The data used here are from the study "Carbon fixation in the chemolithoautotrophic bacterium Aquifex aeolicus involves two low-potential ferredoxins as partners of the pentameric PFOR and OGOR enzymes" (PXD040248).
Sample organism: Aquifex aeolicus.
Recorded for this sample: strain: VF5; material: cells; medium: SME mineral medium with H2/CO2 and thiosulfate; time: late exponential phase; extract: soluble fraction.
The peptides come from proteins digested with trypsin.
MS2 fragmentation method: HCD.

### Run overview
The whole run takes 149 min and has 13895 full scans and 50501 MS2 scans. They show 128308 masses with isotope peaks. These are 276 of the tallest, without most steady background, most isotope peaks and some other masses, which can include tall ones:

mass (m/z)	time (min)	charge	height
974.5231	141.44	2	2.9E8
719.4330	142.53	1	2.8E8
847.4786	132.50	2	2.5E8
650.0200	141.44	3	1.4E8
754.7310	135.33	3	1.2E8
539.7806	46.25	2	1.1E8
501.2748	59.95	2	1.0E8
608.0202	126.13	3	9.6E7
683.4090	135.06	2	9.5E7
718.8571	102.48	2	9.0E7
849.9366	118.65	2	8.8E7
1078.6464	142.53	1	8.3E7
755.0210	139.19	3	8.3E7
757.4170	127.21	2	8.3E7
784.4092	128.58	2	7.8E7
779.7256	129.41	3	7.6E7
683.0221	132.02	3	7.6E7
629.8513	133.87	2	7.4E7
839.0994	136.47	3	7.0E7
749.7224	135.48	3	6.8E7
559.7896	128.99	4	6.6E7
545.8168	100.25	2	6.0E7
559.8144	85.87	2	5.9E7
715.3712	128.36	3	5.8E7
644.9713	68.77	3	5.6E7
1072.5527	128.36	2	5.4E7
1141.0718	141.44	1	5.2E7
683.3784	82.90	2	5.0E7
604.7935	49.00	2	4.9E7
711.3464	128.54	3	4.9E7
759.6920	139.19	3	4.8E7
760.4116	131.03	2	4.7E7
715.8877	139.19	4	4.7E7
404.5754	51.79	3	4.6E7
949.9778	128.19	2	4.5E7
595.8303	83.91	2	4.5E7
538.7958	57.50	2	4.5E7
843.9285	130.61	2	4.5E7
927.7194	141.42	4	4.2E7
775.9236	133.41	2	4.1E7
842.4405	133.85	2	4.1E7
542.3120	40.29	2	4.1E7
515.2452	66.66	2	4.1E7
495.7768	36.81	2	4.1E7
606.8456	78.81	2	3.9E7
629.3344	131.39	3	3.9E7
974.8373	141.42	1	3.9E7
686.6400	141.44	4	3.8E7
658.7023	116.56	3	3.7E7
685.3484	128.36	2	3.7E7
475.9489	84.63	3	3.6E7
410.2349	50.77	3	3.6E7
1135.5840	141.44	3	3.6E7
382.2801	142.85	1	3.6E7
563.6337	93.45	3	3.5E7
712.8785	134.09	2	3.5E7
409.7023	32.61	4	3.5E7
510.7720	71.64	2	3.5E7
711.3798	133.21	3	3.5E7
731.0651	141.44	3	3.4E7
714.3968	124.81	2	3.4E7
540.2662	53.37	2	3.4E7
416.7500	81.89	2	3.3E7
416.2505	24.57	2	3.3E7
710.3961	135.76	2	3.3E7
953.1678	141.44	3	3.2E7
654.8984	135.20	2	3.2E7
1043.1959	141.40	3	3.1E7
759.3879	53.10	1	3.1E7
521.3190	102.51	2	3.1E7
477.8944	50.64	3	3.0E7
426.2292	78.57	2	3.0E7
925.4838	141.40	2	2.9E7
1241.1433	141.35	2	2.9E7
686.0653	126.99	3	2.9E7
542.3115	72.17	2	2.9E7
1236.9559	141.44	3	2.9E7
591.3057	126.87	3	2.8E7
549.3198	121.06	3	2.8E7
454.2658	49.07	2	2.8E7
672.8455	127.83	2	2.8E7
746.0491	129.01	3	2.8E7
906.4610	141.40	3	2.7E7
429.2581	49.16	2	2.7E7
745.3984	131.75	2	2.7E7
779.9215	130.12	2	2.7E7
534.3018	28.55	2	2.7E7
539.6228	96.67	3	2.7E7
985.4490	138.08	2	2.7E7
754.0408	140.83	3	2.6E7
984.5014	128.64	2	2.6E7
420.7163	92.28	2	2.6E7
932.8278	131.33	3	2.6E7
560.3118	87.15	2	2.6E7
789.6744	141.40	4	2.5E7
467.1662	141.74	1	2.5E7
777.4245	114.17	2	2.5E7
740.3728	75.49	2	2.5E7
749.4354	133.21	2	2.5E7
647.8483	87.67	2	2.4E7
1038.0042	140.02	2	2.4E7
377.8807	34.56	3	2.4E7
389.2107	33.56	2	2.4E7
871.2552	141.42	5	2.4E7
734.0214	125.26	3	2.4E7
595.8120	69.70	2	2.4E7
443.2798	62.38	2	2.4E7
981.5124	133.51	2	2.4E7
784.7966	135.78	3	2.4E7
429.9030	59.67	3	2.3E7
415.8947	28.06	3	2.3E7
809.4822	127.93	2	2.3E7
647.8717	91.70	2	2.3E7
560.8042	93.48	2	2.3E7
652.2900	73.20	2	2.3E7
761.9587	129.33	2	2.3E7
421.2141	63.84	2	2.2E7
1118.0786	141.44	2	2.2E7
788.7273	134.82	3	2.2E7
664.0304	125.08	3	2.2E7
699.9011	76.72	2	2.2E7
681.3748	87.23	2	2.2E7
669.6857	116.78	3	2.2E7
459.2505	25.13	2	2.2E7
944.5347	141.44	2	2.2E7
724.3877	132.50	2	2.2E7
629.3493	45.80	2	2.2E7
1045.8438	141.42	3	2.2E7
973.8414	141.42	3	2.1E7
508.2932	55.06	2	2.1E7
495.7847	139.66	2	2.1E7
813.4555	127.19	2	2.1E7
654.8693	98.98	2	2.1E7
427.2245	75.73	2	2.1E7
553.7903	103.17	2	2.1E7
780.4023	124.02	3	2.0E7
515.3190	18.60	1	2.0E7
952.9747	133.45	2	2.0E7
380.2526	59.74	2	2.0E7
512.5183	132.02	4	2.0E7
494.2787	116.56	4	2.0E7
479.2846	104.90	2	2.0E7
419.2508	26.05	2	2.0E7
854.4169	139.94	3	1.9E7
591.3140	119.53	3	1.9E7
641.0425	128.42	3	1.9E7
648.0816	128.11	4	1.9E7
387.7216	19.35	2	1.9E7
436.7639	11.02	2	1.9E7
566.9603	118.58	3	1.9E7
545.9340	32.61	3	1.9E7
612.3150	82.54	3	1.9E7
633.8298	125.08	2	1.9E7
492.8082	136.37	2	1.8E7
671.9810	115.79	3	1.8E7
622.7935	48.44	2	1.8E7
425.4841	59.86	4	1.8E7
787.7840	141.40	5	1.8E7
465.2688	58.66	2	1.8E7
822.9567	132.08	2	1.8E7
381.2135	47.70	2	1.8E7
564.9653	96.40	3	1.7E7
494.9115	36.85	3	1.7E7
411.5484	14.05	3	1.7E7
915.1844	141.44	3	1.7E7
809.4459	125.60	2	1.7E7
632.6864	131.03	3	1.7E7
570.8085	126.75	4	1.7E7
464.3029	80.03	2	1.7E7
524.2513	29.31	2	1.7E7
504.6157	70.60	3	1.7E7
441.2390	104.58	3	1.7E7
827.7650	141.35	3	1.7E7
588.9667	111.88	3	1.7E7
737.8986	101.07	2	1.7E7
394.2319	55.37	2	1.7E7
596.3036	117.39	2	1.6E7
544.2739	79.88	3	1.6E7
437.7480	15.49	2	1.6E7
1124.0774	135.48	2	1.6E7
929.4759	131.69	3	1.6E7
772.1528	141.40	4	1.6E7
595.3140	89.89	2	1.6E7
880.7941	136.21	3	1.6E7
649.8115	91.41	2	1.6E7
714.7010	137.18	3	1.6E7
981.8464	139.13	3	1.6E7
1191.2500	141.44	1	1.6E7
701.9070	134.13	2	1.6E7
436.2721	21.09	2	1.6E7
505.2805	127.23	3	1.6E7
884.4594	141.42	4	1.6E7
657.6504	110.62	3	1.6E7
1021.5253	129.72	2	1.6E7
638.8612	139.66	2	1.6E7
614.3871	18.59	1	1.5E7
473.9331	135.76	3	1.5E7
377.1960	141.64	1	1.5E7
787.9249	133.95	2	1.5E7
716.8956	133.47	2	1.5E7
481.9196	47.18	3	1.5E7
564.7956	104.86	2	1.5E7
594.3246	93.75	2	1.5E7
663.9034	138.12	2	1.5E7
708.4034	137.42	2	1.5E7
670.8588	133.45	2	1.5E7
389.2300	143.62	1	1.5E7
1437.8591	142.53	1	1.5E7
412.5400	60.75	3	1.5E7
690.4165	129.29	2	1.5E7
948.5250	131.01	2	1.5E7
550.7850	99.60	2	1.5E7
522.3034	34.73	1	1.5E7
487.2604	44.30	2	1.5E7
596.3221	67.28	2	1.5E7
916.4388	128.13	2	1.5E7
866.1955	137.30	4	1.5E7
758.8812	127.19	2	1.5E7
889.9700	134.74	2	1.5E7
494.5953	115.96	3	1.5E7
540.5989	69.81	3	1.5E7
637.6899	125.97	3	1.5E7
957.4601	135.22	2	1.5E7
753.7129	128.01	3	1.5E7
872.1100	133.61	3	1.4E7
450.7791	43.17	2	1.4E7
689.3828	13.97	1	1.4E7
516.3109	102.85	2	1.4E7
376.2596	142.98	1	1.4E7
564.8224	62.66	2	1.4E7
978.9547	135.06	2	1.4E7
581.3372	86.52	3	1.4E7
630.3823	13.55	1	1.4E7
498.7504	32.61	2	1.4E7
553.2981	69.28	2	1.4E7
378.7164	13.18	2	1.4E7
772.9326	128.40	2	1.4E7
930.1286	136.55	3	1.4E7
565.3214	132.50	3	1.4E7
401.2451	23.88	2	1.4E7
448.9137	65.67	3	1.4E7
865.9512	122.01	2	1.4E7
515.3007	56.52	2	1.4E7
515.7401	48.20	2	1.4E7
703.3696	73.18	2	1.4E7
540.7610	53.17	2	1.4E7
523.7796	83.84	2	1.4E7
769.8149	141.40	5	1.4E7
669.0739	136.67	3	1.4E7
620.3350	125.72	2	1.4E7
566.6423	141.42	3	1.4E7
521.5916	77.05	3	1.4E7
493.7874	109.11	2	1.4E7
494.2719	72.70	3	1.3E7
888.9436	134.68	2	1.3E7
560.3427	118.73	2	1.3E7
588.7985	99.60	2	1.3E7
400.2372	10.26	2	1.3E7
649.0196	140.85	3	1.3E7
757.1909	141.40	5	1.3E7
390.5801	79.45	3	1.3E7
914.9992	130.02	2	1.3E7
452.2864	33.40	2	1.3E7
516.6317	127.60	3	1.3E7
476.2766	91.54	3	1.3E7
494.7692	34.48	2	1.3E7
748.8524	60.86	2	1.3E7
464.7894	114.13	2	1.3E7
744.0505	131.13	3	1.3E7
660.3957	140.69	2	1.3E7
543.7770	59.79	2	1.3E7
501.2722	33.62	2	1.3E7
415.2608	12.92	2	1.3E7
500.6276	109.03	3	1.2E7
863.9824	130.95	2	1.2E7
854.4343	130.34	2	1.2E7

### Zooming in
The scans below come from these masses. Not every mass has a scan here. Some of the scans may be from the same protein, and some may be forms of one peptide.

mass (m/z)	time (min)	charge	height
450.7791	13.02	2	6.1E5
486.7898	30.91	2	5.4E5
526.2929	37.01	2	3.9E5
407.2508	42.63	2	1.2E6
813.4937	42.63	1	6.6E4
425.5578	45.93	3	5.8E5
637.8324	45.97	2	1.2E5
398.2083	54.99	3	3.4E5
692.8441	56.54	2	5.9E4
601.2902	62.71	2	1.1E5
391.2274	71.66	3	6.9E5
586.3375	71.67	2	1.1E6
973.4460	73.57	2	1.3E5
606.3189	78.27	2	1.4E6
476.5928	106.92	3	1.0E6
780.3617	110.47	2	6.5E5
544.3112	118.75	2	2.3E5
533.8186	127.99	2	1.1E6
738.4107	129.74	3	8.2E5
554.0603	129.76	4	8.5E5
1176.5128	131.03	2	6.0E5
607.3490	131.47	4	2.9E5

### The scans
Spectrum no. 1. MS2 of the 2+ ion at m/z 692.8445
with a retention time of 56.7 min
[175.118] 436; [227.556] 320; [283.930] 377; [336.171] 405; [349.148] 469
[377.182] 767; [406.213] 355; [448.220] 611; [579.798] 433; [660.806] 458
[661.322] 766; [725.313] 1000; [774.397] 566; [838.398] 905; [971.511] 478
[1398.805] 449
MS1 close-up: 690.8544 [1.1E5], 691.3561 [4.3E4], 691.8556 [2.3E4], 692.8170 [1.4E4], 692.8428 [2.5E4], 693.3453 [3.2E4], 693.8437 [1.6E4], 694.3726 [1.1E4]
Peak labels: 725.313 y7; 838.398 y8 +L; 377.182 b3 +VYN; 448.220 b4 +A; 774.397 y8-CH4SO; 349.148 int. YNA
Candidate: VYNAVLGEGM[Oxidation]TSK 0.90

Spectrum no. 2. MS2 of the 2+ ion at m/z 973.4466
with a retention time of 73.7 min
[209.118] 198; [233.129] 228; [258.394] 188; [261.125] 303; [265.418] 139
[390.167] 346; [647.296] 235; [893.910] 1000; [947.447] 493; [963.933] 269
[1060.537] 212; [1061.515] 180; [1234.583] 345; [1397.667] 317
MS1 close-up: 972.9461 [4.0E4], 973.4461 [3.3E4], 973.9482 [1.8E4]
Peak labels: 647.296 y5; 947.447 y8 +GKD; 1060.537 y9 +L; 1234.583 y11 +SS; 1397.667 y12 +Y; 893.910 y15²⁺ +PYE; 963.933 parent-H2O²⁺; 233.129 int. PY-CO; 261.125 int. PY; 390.167 int. PYE
Candidate: GTPYEYSSLGKDEDVER as its M+1 isotope 0.90

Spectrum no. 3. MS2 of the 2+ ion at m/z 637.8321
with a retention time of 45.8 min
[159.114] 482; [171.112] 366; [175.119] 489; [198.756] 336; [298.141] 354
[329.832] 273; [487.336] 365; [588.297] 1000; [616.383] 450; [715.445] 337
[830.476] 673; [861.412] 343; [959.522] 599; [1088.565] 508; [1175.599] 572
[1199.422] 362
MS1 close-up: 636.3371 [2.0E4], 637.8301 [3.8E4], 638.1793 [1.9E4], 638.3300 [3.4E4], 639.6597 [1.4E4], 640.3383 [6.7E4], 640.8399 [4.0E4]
Peak labels: 175.119 y1 +R; 487.336 y4 +LAK; 616.383 y5 +E; 715.445 y6 +V; 830.476 y7 +D; 959.522 y8 +E; 1088.565 y9 +E; 1175.599 y10 +S; 588.297 y10²⁺; 298.141 b3-H2O; 159.114 a2
Candidate: VSEEDVELAKR 0.99

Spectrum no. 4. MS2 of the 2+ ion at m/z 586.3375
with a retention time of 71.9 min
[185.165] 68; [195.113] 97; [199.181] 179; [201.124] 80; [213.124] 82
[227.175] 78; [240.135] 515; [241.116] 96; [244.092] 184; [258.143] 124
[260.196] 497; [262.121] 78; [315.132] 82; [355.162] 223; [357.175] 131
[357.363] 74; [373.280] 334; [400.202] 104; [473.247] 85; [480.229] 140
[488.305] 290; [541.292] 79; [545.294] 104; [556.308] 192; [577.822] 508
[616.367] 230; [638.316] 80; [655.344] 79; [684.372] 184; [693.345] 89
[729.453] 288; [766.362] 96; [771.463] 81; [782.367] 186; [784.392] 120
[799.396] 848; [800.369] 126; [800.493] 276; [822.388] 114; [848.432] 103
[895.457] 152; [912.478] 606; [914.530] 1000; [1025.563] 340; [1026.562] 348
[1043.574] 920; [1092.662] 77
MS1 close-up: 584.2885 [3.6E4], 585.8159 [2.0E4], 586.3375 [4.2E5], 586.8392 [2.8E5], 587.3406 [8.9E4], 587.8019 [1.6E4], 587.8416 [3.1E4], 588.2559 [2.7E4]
Peak labels: 260.196 y2 +IK; 373.280 y3 +L; 488.305 y4 +D; 616.367 y5 +Q; 729.453 y6 +L; 800.493 y7 +A; 914.530 y8 +N; 1043.574 y9 +E; 258.143 b2 +KE; 556.308 b5 +NAL; 684.372 b6 +Q; 799.396 b7 +D; 400.202 b7²⁺; 912.478 b8 +L; 1025.563 b9 +I; 240.135 b2-H2O; 241.116 b2-NH3; 355.162 b3-NH3; 782.367 b7-NH3; 895.457 b8-NH3; 577.822 parent-NH3²⁺; 199.181 int. LI-CO; 227.175 int. LI; 244.092 int. EN; 315.132 int. ENA; 357.175 int. LQD; 1026.562 b9 isotope
Candidate: KENALQDLIK 0.99

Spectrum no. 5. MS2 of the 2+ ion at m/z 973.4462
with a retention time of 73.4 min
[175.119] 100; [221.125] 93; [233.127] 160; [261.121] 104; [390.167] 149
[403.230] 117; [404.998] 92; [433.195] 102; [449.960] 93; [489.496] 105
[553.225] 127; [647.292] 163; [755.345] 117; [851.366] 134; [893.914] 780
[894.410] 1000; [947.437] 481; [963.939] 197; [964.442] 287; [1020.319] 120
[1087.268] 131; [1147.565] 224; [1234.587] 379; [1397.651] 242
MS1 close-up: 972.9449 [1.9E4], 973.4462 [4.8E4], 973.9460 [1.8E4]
Peak labels: 175.119 y1 +R; 403.230 y3 +VE; 647.292 y5 +ED; 947.437 y8 +GKD; 1147.565 y10 +SL; 1234.587 y11 +S; 1397.651 y12 +Y; 893.914 y15²⁺ +PYE; 755.345 y13-NH3²⁺; 963.939 parent-H2O²⁺; 964.442 parent-NH3²⁺; 233.127 int. PY-CO; 261.121 int. PY; 390.167 int. PYE; 553.225 int. PYEY; 894.410 y15²⁺ isotope
Candidate: GTPYEYSSLGKDEDVER as its M+1 isotope 0.99

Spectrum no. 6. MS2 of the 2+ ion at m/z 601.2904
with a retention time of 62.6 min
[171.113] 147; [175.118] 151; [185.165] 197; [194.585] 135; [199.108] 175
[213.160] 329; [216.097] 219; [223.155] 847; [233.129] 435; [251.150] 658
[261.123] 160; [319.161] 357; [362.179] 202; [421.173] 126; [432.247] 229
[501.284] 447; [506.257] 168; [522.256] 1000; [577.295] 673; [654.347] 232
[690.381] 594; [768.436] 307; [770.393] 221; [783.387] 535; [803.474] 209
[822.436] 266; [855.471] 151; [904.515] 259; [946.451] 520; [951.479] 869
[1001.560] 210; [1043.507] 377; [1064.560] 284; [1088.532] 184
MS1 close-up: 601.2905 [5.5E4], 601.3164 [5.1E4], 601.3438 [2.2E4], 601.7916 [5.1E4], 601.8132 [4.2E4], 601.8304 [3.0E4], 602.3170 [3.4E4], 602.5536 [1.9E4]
Peak labels: 654.347 y6; 783.387 y7 +E; 946.451 y8 +Y; 1043.507 y9 +P; 522.256 y9²⁺; 319.161 y6-NH3²⁺
Candidate: GTPYEYSSLGK 0.90
Probable co-eluting peptide: HIEYQVLGDK, charge 2, m/z 601.31; its peaks: 251.150 b2; 432.247 y4; 822.436 y7; 951.479 y8; 1064.560 y9

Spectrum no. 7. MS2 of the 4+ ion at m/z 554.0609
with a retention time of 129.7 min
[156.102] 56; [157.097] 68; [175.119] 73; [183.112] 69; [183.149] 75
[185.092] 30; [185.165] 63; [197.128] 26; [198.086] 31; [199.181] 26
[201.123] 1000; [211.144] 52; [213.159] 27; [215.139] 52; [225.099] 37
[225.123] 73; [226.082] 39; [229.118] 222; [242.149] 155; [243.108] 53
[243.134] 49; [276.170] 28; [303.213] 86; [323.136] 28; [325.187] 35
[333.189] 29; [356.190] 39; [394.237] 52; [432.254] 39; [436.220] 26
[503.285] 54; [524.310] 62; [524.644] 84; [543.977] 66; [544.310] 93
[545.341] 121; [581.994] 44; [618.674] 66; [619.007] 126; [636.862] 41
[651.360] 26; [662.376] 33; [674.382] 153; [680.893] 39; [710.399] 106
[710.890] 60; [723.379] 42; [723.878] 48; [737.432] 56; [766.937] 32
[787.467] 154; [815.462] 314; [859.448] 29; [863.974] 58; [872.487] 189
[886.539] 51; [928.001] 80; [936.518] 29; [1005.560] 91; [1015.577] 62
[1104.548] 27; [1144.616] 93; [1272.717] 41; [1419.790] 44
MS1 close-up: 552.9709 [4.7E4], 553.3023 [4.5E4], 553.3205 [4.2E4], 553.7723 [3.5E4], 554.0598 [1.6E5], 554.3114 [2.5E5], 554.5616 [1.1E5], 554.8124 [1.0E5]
Peak labels: 175.119 y1 +R; 303.213 y2 +K; 432.254 y3 +E; 545.341 y4 +L; 674.382 y5 +E; 787.467 y6 +L; 394.237 y6²⁺; 886.539 y7 +V; 1015.577 y8 +E; 1144.616 y9 +E; 1272.717 y10 +K; 636.862 y10²⁺; 1419.790 y11 +F; 710.399 y11²⁺; 766.937 y12²⁺ +L; 815.462 y13²⁺ +P; 543.977 y13³⁺; 872.487 y14²⁺ +N; 581.994 y14³⁺; 936.518 y15²⁺ +Q; 662.376 y16³⁺ +I; 229.118 b2 +DI; 863.974 y14-NH3²⁺; 928.001 y15-NH3²⁺; 201.123 a2; 183.149 int. PL-CO; 185.165 int. VL-CO; 211.144 int. PL; 213.159 int. VL; 215.139 int. LE-CO; 225.123 int. LE-H2O; 242.149 int. IQ; 243.108 int. QN; 243.134 int. LE; 276.170 int. FK; 325.187 int. NPL; 356.190 int. IQN; 544.310 y13³⁺ isotope
Candidate: DIIQNPLFKEEVLELEKR 0.99

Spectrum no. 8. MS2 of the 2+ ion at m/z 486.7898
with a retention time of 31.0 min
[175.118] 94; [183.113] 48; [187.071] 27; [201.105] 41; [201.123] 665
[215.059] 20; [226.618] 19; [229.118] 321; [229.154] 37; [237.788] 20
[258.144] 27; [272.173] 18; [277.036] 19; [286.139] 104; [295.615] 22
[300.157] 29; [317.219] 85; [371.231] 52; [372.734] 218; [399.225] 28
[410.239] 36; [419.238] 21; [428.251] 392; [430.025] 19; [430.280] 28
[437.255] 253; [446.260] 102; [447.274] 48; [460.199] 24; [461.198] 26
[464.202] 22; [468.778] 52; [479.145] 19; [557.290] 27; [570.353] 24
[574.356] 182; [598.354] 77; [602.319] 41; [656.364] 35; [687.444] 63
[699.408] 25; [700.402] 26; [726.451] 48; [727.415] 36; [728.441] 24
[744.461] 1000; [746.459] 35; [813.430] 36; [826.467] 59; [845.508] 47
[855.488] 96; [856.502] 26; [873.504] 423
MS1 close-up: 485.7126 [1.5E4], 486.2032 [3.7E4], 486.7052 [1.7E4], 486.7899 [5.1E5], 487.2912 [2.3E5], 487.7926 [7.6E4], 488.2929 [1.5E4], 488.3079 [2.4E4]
Peak labels: 317.219 y3 +GLK; 446.260 y4 +E; 574.356 y5 +K; 687.444 y6 +L; 744.461 y7 +G; 372.734 y7²⁺; 873.504 y8 +E; 437.255 y8²⁺; 229.118 b2 +VE; 286.139 b3 +G; 399.225 b4 +L; 656.364 b6 +KE; 826.467 b8 +GL; 428.251 y4-H2O; 726.451 y7-H2O; 855.488 y8-H2O; 201.123 a2; 258.144 a3; 371.231 a4; 187.071 int. EG; 300.157 int. EGL
Candidate: VEGLKEGLK 0.99

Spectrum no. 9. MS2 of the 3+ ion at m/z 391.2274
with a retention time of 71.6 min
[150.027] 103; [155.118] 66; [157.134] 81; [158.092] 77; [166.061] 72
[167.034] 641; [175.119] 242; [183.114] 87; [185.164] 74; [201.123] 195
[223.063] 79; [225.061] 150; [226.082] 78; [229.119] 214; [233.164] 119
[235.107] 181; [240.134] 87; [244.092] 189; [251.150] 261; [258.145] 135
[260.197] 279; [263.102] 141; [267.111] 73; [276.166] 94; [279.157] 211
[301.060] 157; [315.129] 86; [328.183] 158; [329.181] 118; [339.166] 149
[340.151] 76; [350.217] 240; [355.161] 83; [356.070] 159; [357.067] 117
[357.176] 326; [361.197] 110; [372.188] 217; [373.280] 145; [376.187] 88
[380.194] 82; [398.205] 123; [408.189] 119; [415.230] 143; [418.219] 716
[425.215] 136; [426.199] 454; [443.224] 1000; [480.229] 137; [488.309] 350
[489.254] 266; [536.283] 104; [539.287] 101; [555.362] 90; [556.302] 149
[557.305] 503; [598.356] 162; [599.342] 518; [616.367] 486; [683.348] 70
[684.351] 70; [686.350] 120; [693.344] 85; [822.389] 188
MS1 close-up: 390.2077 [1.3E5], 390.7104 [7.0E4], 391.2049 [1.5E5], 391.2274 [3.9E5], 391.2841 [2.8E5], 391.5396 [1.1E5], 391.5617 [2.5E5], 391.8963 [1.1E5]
The same neutral mass as scan 4, in a different charge state and at about the same time. Recurring here: scan 4's b2, y2, y3, y4 and y5.
Peak labels: 260.197 y2 +IK; 373.280 y3 +L; 488.309 y4 +D; 616.367 y5 +Q; 258.145 b2 +KE; 372.188 b3 +N; 443.224 b4 +A; 598.356 y5-H2O; 599.342 y5-NH3; 240.134 b2-H2O; 355.161 b3-NH3; 425.215 b4-H2O; 426.199 b4-NH3; 539.287 b5-NH3; 415.230 a4; 315.129 int. ENA; 357.176 int. LQD
Candidate: KENALQDLIK 0.99
Probable co-eluting peptide: VLHEGFAGWR, charge 3, m/z 391.21; its peaks: 175.119 y1; 350.217 b3; 361.197 y2; 418.219 y3; 489.254 y4; 536.283 b5; 683.348 b6; 693.344 y6; 822.389 y7

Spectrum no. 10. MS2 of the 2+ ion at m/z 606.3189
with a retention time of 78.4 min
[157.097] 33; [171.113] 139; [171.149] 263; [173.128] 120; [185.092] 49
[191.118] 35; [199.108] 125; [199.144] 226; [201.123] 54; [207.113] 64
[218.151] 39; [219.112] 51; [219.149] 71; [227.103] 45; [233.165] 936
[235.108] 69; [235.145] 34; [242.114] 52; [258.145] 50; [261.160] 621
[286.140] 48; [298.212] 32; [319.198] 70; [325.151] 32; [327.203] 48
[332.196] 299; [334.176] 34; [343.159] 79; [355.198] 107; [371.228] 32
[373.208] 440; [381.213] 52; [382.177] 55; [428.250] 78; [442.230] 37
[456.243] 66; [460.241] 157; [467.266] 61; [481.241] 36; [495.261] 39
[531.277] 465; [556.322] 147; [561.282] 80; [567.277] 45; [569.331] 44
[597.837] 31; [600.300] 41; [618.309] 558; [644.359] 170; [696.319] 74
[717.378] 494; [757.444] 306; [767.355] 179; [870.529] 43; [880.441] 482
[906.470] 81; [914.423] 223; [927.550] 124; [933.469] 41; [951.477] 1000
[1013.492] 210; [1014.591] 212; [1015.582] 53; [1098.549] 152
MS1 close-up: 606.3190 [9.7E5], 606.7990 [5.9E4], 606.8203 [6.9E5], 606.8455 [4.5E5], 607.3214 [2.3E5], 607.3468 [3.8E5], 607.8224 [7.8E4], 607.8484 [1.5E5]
Peak labels: 373.208 y3 +PEK; 460.241 y4 +S; 561.282 y5 +T; 618.309 y6 +G; 717.378 y7 +V; 880.441 y8 +Y; 951.477 y9 +A; 1098.549 y10 +F; 261.160 b2 +LF; 332.196 b3 +A; 495.261 b4 +Y; 258.145 y2-H2O; 355.198 y3-H2O; 442.230 y4-H2O; 600.300 y6-H2O; 933.469 y9-H2O; 233.165 a2; 467.266 a4; 157.097 int. VG; 185.092 int. SP; 191.118 int. FA-CO; 207.113 int. AY-CO; 219.112 int. FA; 227.103 int. PE; 235.108 int. AY; 334.176 int. AYV; 382.177 int. FAY; 481.241 int. FAYV
Candidate: LFAYVGTSPEK 0.99
Probable co-eluting peptide: TPSGIIIPDTAK, charge 2, m/z 606.84; its peaks: 199.108 b2; 218.151 y2; 286.140 b3; 319.198 y3; 343.159 b4; 456.243 b5; 531.277 y5; 569.331 b6; 644.359 y6; 757.444 y7; 870.529 y8; 927.550 y9

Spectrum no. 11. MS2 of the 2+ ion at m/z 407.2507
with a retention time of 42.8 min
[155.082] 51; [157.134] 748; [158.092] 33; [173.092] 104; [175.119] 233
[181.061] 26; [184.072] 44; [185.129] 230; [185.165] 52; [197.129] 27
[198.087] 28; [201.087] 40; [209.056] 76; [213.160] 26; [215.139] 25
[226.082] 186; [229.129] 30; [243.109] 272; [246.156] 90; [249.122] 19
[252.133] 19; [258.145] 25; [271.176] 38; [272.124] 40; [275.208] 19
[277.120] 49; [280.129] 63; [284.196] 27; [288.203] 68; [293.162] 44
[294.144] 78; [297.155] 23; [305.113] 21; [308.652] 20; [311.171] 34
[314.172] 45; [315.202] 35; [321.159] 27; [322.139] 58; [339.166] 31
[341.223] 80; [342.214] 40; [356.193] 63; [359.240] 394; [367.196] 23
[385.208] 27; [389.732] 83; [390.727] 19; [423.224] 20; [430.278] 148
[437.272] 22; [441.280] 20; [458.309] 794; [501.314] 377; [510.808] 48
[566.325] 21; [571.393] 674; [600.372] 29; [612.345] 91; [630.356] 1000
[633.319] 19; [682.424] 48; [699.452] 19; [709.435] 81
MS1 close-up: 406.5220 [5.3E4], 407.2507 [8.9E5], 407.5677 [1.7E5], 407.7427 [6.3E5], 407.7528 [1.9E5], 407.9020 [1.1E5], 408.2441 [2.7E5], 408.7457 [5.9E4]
Peak labels: 175.119 y1 +R; 288.203 y2 +I; 359.240 y3 +A; 458.309 y4 +V; 571.393 y5 +I; 699.452 y6 +Q; 243.109 b2 +NQ; 356.193 b3 +I; 158.092 y1-NH3; 271.176 y2-NH3; 342.214 y3-NH3; 441.280 y4-NH3; 682.424 y6-NH3; 226.082 b2-NH3; 339.166 b3-NH3; 157.134 int. AI-CO; 185.129 int. AI; 185.165 int. IV-CO; 213.160 int. IV; 284.196 int. IVA
Candidate: NQIVAIR 0.99

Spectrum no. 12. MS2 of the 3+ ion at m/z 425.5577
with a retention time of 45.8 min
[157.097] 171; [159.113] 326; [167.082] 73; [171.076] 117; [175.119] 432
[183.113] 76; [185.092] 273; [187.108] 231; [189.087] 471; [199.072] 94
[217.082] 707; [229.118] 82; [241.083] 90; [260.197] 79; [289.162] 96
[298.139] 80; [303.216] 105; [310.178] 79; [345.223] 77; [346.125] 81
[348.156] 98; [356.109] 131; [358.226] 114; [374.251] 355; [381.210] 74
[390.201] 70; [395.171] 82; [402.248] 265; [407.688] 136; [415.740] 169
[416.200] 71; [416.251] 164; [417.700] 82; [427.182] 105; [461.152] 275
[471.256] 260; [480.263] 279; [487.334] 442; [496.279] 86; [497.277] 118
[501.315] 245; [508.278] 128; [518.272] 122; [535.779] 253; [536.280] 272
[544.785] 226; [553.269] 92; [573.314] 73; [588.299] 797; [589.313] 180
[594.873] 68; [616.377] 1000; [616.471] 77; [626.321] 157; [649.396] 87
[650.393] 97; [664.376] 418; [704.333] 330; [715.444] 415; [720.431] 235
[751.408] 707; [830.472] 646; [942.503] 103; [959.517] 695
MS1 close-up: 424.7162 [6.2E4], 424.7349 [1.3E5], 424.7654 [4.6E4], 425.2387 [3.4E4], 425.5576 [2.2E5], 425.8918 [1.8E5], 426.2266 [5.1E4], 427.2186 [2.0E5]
Same neutral mass as scan 3, at another charge and at about the same time. The peaks in common include scan 3's y1, y4, y5, y6, y7, y8 and y10²⁺.
Peak labels: 175.119 y1 +R; 303.216 y2 +K; 374.251 y3 +A; 487.334 y4 +L; 616.377 y5 +E; 715.444 y6 +V; 358.226 y6²⁺; 830.472 y7 +D; 415.740 y7²⁺; 959.517 y8 +E; 480.263 y8²⁺; 544.785 y9²⁺ +E; 588.299 y10²⁺ +S; 187.108 b2 +VS; 942.503 y8-NH3; 471.256 y8-H2O²⁺; 535.779 y9-H2O²⁺; 298.139 b3-H2O; 427.182 b4-H2O; 159.113 a2; 189.087 int. SE-CO; 199.072 int. SE-H2O; 217.082 int. SE; 229.118 int. VE; 346.125 int. SEE; 461.152 int. SEED; 536.280 y9-H2O²⁺ isotope
Candidate: VSEEDVELAKR 0.99

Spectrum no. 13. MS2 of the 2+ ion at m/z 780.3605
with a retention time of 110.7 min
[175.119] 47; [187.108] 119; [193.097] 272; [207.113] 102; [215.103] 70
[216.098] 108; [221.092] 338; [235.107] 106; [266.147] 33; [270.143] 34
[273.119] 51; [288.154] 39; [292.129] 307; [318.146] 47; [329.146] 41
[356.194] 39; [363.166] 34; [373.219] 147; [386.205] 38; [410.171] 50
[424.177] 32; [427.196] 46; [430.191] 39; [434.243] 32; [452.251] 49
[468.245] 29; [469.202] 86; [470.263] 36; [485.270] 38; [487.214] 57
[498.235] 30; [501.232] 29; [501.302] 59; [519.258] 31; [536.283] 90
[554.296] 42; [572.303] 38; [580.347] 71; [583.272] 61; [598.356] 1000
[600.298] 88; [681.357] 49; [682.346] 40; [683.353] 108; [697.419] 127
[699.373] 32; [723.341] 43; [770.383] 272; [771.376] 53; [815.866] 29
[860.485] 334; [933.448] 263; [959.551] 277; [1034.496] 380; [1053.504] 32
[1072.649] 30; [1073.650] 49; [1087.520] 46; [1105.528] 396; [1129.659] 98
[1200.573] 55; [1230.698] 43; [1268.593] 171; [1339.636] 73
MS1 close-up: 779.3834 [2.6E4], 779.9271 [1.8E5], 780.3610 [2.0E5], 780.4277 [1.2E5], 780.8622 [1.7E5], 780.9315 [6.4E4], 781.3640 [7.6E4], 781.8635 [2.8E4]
Peak labels: 175.119 y1 +R; 373.219 y3 +PT; 536.283 y4 +Y; 683.353 y5 +F; 770.383 y6 +S; 933.448 y7 +Y; 1034.496 y8 +T; 1105.528 y9 +A; 1268.593 y10 +Y; 1339.636 y11 +A; 221.092 b2 +GY; 292.129 b3 +A; 356.194 y3-NH3; 519.258 y4-NH3; 1087.520 y9-H2O; 193.097 a2; 207.113 int. YA-CO; 235.107 int. YA
Candidate: GYAYATYSFYPTR 0.99
Probable co-eluting peptide: DVNTGLVYVPPASVK, charge 2, m/z 779.93; its peaks: 215.103 b2; 329.146 b3; 430.191 b4; 487.214 b5; 501.302 y5; 598.356 y6; 600.298 b6; 860.485 y8; 959.551 y9; 1129.659 y11

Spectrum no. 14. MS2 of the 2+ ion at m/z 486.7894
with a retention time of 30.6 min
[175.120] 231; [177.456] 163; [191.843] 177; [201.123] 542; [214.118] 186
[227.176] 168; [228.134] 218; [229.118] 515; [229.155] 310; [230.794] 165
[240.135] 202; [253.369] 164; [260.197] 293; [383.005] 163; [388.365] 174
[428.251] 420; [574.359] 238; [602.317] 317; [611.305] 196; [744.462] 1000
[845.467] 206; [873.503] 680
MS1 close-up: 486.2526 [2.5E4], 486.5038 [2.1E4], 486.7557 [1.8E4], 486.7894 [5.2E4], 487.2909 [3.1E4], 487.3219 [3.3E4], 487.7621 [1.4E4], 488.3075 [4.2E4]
The same precursor as scan 8 and at about the same time. Shared peaks include scan 8's b2, y5, y7 and y8.
Peak labels: 260.197 y2 +LK; 574.359 y5 +KEG; 744.462 y7 +GL; 873.503 y8 +E; 229.118 b2 +VE; 428.251 y4-H2O; 201.123 a2
Candidate: VEGLKEGLK 0.98

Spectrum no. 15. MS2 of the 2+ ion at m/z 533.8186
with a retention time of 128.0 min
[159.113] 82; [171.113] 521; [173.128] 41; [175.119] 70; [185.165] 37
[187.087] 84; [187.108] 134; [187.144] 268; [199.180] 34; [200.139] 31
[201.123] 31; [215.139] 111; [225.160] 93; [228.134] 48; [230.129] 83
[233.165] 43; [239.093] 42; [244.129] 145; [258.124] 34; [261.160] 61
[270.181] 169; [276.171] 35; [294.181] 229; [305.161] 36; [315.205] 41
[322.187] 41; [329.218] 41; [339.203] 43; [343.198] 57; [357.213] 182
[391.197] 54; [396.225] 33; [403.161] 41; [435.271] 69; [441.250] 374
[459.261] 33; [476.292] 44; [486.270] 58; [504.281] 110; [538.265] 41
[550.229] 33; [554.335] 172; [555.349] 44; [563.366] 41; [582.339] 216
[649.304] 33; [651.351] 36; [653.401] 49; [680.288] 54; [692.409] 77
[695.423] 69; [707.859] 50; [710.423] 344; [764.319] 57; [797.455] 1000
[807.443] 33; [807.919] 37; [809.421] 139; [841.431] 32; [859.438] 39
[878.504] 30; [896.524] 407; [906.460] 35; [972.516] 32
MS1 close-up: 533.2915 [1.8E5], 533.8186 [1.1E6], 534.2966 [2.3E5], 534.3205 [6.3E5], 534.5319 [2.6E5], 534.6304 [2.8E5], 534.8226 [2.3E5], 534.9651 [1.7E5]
Peak labels: 294.181 y2 +FK; 441.250 y3 +F; 554.335 y4 +I; 653.401 y5 +V; 710.423 y6 +G; 797.455 y7 +S; 896.524 y8 +V; 171.113 b2 +GL; 270.181 b3 +V; 357.213 b4 +S; 276.171 y2-H2O; 339.203 b4-H2O; 396.225 b5-H2O; 329.218 a4; 159.113 int. VS-CO; 187.108 int. VS; 233.165 int. IF-CO; 244.129 int. VSG; 261.160 int. IF; 343.198 int. VSGV
Candidate: GLVSGVIFFK 0.99

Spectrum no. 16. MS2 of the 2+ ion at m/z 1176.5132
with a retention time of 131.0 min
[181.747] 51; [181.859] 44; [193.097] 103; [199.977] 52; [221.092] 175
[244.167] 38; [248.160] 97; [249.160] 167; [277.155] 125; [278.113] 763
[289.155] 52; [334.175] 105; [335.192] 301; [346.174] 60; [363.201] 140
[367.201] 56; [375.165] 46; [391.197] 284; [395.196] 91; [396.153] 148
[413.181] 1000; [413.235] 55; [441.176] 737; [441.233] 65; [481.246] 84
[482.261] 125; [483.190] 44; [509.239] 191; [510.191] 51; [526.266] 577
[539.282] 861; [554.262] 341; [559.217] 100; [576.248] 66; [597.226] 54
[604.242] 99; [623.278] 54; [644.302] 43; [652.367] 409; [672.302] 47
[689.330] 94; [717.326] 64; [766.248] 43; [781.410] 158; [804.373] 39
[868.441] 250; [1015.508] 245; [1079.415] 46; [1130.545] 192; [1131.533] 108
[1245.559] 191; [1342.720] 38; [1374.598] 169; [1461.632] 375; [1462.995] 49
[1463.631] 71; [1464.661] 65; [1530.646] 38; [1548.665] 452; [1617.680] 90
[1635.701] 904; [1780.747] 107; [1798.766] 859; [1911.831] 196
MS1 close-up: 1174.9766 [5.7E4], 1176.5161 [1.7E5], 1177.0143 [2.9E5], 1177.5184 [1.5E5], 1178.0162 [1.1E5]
Peak labels: 248.160 y2 +TK; 335.192 y3 +S; 482.261 y4 +F; 539.282 y5 +G; 652.367 y6 +I; 781.410 y7 +E; 868.441 y8 +S; 1015.508 y9 +F; 1130.545 y10 +D; 1245.559 y11 +D; 1374.598 y12 +E; 1461.632 y13 +S; 1548.665 y14 +S; 1635.701 y15 +S; 1798.766 y16 +Y; 1911.831 y17 +I; 221.092 b2 +YG; 278.113 b3 +G; 441.176 b4 +Y; 554.262 b5 +I; 717.326 b6 +Y; 1530.646 y14-H2O; 1617.680 y15-H2O; 1780.747 y16-H2O; 193.097 a2; 413.181 a4; 526.266 a5; 689.330 a6; 249.160 int. YI-CO; 277.155 int. YI; 334.175 int. GYI; 391.197 int. GGYI
Candidate: YGGYIYSSSEDDFSEIGFSTK 0.99

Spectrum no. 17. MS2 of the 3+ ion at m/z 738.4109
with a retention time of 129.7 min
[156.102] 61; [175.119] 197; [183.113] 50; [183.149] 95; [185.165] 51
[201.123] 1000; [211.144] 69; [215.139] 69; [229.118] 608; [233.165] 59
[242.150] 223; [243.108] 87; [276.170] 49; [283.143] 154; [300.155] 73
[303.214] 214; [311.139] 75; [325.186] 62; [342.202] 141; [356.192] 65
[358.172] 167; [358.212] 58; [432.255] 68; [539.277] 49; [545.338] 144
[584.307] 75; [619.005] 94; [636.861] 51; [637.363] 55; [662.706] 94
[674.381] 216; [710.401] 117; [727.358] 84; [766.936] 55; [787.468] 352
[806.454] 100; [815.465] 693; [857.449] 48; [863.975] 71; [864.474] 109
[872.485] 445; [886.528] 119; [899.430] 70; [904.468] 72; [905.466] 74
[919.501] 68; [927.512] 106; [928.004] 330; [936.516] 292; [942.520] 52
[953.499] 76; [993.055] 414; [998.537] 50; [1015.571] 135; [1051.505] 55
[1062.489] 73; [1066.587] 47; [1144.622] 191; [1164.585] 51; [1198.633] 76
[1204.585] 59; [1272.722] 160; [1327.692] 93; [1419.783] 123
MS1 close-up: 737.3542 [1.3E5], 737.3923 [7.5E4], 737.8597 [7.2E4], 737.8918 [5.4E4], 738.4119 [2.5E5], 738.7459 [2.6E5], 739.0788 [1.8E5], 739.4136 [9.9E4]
Same neutral mass as scan 7, in a different charge state and at about the same time. Shared peaks include scan 7's y10, y10²⁺, y11, y11²⁺, y12²⁺, y13²⁺, y14²⁺ and y15²⁺.
Peak labels: 175.119 y1 +R; 303.214 y2 +K; 432.255 y3 +E; 545.338 y4 +L; 674.381 y5 +E; 787.468 y6 +L; 886.528 y7 +V; 1015.571 y8 +E; 1144.622 y9 +E; 1272.722 y10 +K; 636.861 y10²⁺; 1419.783 y11 +F; 710.401 y11²⁺; 766.936 y12²⁺ +L; 815.465 y13²⁺ +P; 872.485 y14²⁺ +N; 936.516 y15²⁺ +Q; 993.055 y16²⁺ +I; 229.118 b2 +DI; 342.202 b3 +I; 584.307 b5 +QN; 1198.633 b10; 1327.692 b11 +E; 806.454 y13-H2O²⁺; 863.975 y14-NH3²⁺; 927.512 y15-H2O²⁺; 928.004 y15-NH3²⁺; 201.123 a2; 183.149 int. PL-CO; 211.144 int. PL; 242.150 int. IQ; 243.108 int. QN; 276.170 int. FK; 325.186 int. NPL; 356.192 int. IQN; 358.212 int. PLF; 637.363 y10²⁺ isotope; 864.474 y14-NH3²⁺ isotope
Candidate: DIIQNPLFKEEVLELEKR 0.99

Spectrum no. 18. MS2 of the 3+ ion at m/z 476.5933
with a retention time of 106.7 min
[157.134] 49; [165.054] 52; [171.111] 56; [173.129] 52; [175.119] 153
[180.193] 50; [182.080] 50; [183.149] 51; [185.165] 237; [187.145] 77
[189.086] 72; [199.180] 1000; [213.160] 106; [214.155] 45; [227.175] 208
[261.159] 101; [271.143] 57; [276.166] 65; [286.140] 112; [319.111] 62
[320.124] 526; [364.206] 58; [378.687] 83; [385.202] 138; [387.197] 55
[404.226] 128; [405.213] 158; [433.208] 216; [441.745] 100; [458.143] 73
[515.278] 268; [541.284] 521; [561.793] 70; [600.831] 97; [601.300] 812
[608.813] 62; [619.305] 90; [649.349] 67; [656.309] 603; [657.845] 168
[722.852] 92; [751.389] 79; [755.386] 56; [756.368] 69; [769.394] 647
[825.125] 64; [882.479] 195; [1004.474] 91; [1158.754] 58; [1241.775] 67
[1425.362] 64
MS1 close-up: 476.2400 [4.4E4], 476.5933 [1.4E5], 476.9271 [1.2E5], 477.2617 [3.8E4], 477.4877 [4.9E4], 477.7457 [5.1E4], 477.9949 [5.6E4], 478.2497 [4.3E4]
Peak labels: 175.119 y1 +R; 276.166 y2 +T; 404.226 y3 +Q; 541.284 y4 +H; 271.143 y4²⁺; 656.309 y5 +D; 769.394 y6 +L; 385.202 y6²⁺; 882.479 y7 +L; 441.745 y7²⁺; 515.278 y8²⁺ +F; 601.300 y10²⁺ +GD; 657.845 y11²⁺ +I; 227.175 b2 +II; 387.197 y3-NH3; 751.389 y6-H2O; 199.180 a2; 171.111 int. IG; 261.159 int. FL; 286.140 int. IGD; 320.124 int. GDF; 433.208 int. IGDF
Candidate: IIGDFLLDHQTR 0.99

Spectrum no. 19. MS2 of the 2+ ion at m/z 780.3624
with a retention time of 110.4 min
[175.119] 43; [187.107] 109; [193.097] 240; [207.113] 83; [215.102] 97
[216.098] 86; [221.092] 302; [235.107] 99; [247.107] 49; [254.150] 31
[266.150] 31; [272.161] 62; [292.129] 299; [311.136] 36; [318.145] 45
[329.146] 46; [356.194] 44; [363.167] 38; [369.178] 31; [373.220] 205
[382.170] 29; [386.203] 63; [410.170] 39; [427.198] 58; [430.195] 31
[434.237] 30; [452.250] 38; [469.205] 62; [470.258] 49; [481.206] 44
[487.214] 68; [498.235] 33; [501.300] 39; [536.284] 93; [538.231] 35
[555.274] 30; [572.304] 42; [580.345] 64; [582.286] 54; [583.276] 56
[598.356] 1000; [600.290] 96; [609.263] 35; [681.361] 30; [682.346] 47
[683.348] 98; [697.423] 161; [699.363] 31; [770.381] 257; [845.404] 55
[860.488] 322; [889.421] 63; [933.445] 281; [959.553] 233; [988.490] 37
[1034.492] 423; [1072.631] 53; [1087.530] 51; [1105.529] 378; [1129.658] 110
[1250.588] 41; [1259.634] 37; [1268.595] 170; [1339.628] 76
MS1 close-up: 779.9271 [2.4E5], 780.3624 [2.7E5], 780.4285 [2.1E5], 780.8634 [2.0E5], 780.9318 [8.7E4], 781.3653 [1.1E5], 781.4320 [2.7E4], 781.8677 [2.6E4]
Same precursor as scan 13 and at about the same time. The peaks in common include scan 13's y4, y5, y6, y7, y8, y9, y10 and y11.
Peak labels: 175.119 y1 +R; 373.220 y3 +PT; 536.284 y4 +Y; 683.348 y5 +F; 770.381 y6 +S; 933.445 y7 +Y; 1034.492 y8 +T; 1105.529 y9 +A; 1268.595 y10 +Y; 1339.628 y11 +A; 221.092 b2 +GY; 292.129 b3 +A; 356.194 y3-NH3; 1250.588 y10-H2O; 609.263 b6-H2O; 193.097 a2; 207.113 int. YA-CO; 235.107 int. YA; 311.136 int. FY; 469.205 int. YAYA
Candidate: GYAYATYSFYPTR 0.99
Probable co-eluting peptide: DVNTGLVYVPPASVK, charge 2, m/z 779.93; its peaks: 215.102 b2; 329.146 b3; 430.195 b4; 487.214 b5; 501.300 y5; 598.356 y6; 697.423 y7; 699.363 b7; 860.488 y8; 959.553 y9; 1072.631 y10; 1129.658 y11

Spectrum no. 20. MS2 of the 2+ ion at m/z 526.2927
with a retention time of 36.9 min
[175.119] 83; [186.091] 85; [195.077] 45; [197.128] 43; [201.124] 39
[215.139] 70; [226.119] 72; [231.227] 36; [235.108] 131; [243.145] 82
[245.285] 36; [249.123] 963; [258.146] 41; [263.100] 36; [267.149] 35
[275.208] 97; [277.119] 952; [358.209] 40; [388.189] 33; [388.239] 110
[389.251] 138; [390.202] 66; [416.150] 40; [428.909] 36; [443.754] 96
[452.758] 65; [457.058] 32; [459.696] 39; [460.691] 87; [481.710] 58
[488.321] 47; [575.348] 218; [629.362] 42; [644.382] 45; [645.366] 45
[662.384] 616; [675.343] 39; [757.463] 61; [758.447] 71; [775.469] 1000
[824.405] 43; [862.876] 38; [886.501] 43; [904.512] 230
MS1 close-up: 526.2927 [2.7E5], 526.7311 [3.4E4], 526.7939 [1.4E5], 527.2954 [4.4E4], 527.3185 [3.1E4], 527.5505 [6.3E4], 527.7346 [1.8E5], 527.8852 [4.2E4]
Peak labels: 275.208 y2 +KK; 389.251 y3 +N; 488.321 y4 +V; 575.348 y5 +S; 662.384 y6 +S; 775.469 y7 +L; 388.239 y7²⁺; 904.512 y8 +E; 452.758 y8²⁺; 277.119 b2 +FE; 390.202 b3 +L; 757.463 y7-H2O; 758.447 y7-NH3; 886.501 y8-H2O; 443.754 y8-H2O²⁺; 249.123 a2; 201.124 int. LS; 243.145 int. NK
Candidate: FELSSVNKK 0.99

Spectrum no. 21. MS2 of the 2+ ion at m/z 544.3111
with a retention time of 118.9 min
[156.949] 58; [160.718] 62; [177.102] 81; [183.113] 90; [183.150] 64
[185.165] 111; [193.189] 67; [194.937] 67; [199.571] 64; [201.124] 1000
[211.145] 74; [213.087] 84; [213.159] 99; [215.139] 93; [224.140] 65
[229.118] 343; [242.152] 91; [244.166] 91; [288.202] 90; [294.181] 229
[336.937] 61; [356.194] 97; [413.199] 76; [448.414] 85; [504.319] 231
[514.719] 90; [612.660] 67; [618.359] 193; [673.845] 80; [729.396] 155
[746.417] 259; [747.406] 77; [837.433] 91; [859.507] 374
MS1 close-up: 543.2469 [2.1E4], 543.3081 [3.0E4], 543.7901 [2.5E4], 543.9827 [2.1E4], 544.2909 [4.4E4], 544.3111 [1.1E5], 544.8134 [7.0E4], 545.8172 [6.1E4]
Peak labels: 294.181 y2 +FK; 504.319 y4 +PL; 618.359 y5 +N; 746.417 y6 +Q; 859.507 y7 +I; 229.118 b2 +DI; 729.396 y6-NH3; 201.124 a2; 183.150 int. PL-CO; 211.145 int. PL; 242.152 int. IQ; 356.194 int. IQN
Candidate: DIIQNPLFK 0.99

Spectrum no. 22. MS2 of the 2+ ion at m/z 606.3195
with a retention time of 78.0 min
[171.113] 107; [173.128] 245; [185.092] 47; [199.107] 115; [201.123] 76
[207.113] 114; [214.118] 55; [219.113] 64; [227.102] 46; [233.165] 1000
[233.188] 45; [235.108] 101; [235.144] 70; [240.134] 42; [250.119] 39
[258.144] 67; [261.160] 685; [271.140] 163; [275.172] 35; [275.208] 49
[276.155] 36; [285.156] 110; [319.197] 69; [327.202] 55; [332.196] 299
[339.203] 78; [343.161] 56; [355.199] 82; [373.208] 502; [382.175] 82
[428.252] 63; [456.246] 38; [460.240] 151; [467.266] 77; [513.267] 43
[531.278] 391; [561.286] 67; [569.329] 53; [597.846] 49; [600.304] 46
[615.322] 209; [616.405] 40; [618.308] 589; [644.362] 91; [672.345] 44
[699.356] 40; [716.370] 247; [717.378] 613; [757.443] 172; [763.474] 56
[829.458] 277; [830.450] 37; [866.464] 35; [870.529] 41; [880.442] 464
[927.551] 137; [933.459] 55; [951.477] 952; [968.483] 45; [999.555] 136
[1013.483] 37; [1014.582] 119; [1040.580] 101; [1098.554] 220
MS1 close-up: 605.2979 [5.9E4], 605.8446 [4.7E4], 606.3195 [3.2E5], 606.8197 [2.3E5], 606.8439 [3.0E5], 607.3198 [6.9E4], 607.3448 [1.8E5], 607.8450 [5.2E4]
The same precursor as scan 10 and at about the same time. Recurring here: scan 10's y3, y4, y5, y6, y7, y8, y9 and y10.
Peak labels: 276.155 y2 +EK; 373.208 y3 +P; 460.240 y4 +S; 561.286 y5 +T; 618.308 y6 +G; 717.378 y7 +V; 880.442 y8 +Y; 951.477 y9 +A; 1098.554 y10 +F; 261.160 b2 +LF; 332.196 b3 +A; 258.144 y2-H2O; 355.199 y3-H2O; 600.304 y6-H2O; 933.459 y9-H2O; 233.165 a2; 185.092 int. SP; 207.113 int. AY-CO; 219.113 int. FA; 227.102 int. PE; 235.108 int. AY; 382.175 int. FAY
Candidate: LFAYVGTSPEK 0.99
Probable co-eluting peptide: TPSGIIIPDTAK, charge 2, m/z 606.84; its peaks: 199.107 b2; 319.197 y3; 343.161 b4; 456.246 b5; 531.278 y5; 569.329 b6; 644.362 y6; 757.443 y7; 870.529 y8; 927.551 y9; 1014.582 y10

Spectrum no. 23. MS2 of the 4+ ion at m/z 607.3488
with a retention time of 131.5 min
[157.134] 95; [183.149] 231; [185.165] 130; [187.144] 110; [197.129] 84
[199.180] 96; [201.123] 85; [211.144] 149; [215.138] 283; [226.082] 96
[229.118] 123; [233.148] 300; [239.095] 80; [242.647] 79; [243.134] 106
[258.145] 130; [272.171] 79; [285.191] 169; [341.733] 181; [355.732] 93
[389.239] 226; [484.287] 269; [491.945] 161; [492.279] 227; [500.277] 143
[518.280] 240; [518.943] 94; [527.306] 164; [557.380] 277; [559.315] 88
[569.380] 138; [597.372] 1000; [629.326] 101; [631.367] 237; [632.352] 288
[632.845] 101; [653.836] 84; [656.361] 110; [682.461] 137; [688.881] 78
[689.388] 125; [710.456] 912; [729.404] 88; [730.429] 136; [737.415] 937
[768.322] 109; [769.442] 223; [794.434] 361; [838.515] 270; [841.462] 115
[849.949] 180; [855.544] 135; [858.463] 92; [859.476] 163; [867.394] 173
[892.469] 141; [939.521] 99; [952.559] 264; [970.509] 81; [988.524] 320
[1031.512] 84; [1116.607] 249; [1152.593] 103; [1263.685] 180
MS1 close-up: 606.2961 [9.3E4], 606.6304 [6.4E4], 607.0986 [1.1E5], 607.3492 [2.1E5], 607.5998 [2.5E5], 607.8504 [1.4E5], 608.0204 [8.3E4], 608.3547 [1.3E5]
Peak labels: 389.239 y3 +LEK; 518.280 y4 +E; 631.367 y5 +L; 730.429 y6 +V; 859.476 y7 +E; 988.524 y8 +E; 1116.607 y9 +K; 1263.685 y10 +F; 632.352 y10²⁺; 688.881 y11²⁺ +L; 737.415 y12²⁺ +P; 491.945 y12³⁺; 794.434 y13²⁺ +N; 858.463 y14²⁺ +Q; 484.287 b4; 242.647 b4²⁺; 597.372 b5 +I; 710.456 b6 +I; 355.732 b6²⁺; 838.515 b7 +Q; 952.559 b8 +N; 258.145 y2-H2O; 500.277 y4-H2O; 841.462 y7-H2O; 970.509 y8-H2O; 849.949 y14-NH3²⁺; 185.165 a2; 569.380 a5; 682.461 a6; 183.149 int. PL-CO; 201.123 int. DI-CO; 211.144 int. PL; 215.138 int. LE-CO; 229.118 int. DI; 243.134 int. LE; 492.279 y12³⁺ isotope; 689.388 y11²⁺ isotope
Candidate: VIRDIIQNPLFKEEVLELEK as its M+1 isotope 0.99

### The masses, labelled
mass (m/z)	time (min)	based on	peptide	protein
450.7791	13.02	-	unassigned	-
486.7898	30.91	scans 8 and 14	VEGLKEGLK	ymxG
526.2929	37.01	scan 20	FELSSVNKK	ymxG
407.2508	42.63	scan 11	NQIVAIR	ymxG
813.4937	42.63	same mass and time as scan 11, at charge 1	NQIVAIR	ymxG
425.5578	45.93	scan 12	VSEEDVELAKR	ymxG
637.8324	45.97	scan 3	VSEEDVELAKR	ymxG
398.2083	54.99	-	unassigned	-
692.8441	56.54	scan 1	VYNAVLGEGM[Oxidation]TSK	ymxG
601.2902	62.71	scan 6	GTPYEYSSLGK	ymxG
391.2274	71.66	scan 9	KENALQDLIK	ymxG
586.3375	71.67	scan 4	KENALQDLIK	ymxG
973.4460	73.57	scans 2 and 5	GTPYEYSSLGKDEDVER as its M+1 isotope	ymxG
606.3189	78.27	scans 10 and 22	LFAYVGTSPEK	ymxG
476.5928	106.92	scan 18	IIGDFLLDHQTR	ymxG
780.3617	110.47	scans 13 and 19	GYAYATYSFYPTR	ymxG
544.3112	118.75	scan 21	DIIQNPLFK	ymxG
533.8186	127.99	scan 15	GLVSGVIFFK	ymxG
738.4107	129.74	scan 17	DIIQNPLFKEEVLELEKR	ymxG
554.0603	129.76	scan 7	DIIQNPLFKEEVLELEKR	ymxG
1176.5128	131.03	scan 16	YGGYIYSSSEDDFSEIGFSTK	ymxG
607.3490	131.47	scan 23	VIRDIIQNPLFKEEVLELEK as its M+1 isotope	ymxG

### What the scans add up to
- Scans 1, 2, 3, 4, 5, 6, 7, 8, 9, 10, 11, 12, 13, 14, 15, 16, 17, 18, 19, 20, 21, 22 and 23: 16 peptides of Processing protease (ymxG, O67945). These scans cover residues 41-50, 89-146, 167-183, 231-239, 276-288, 298-310, 316-336, 343-353 and 355-366 of its 419 residues.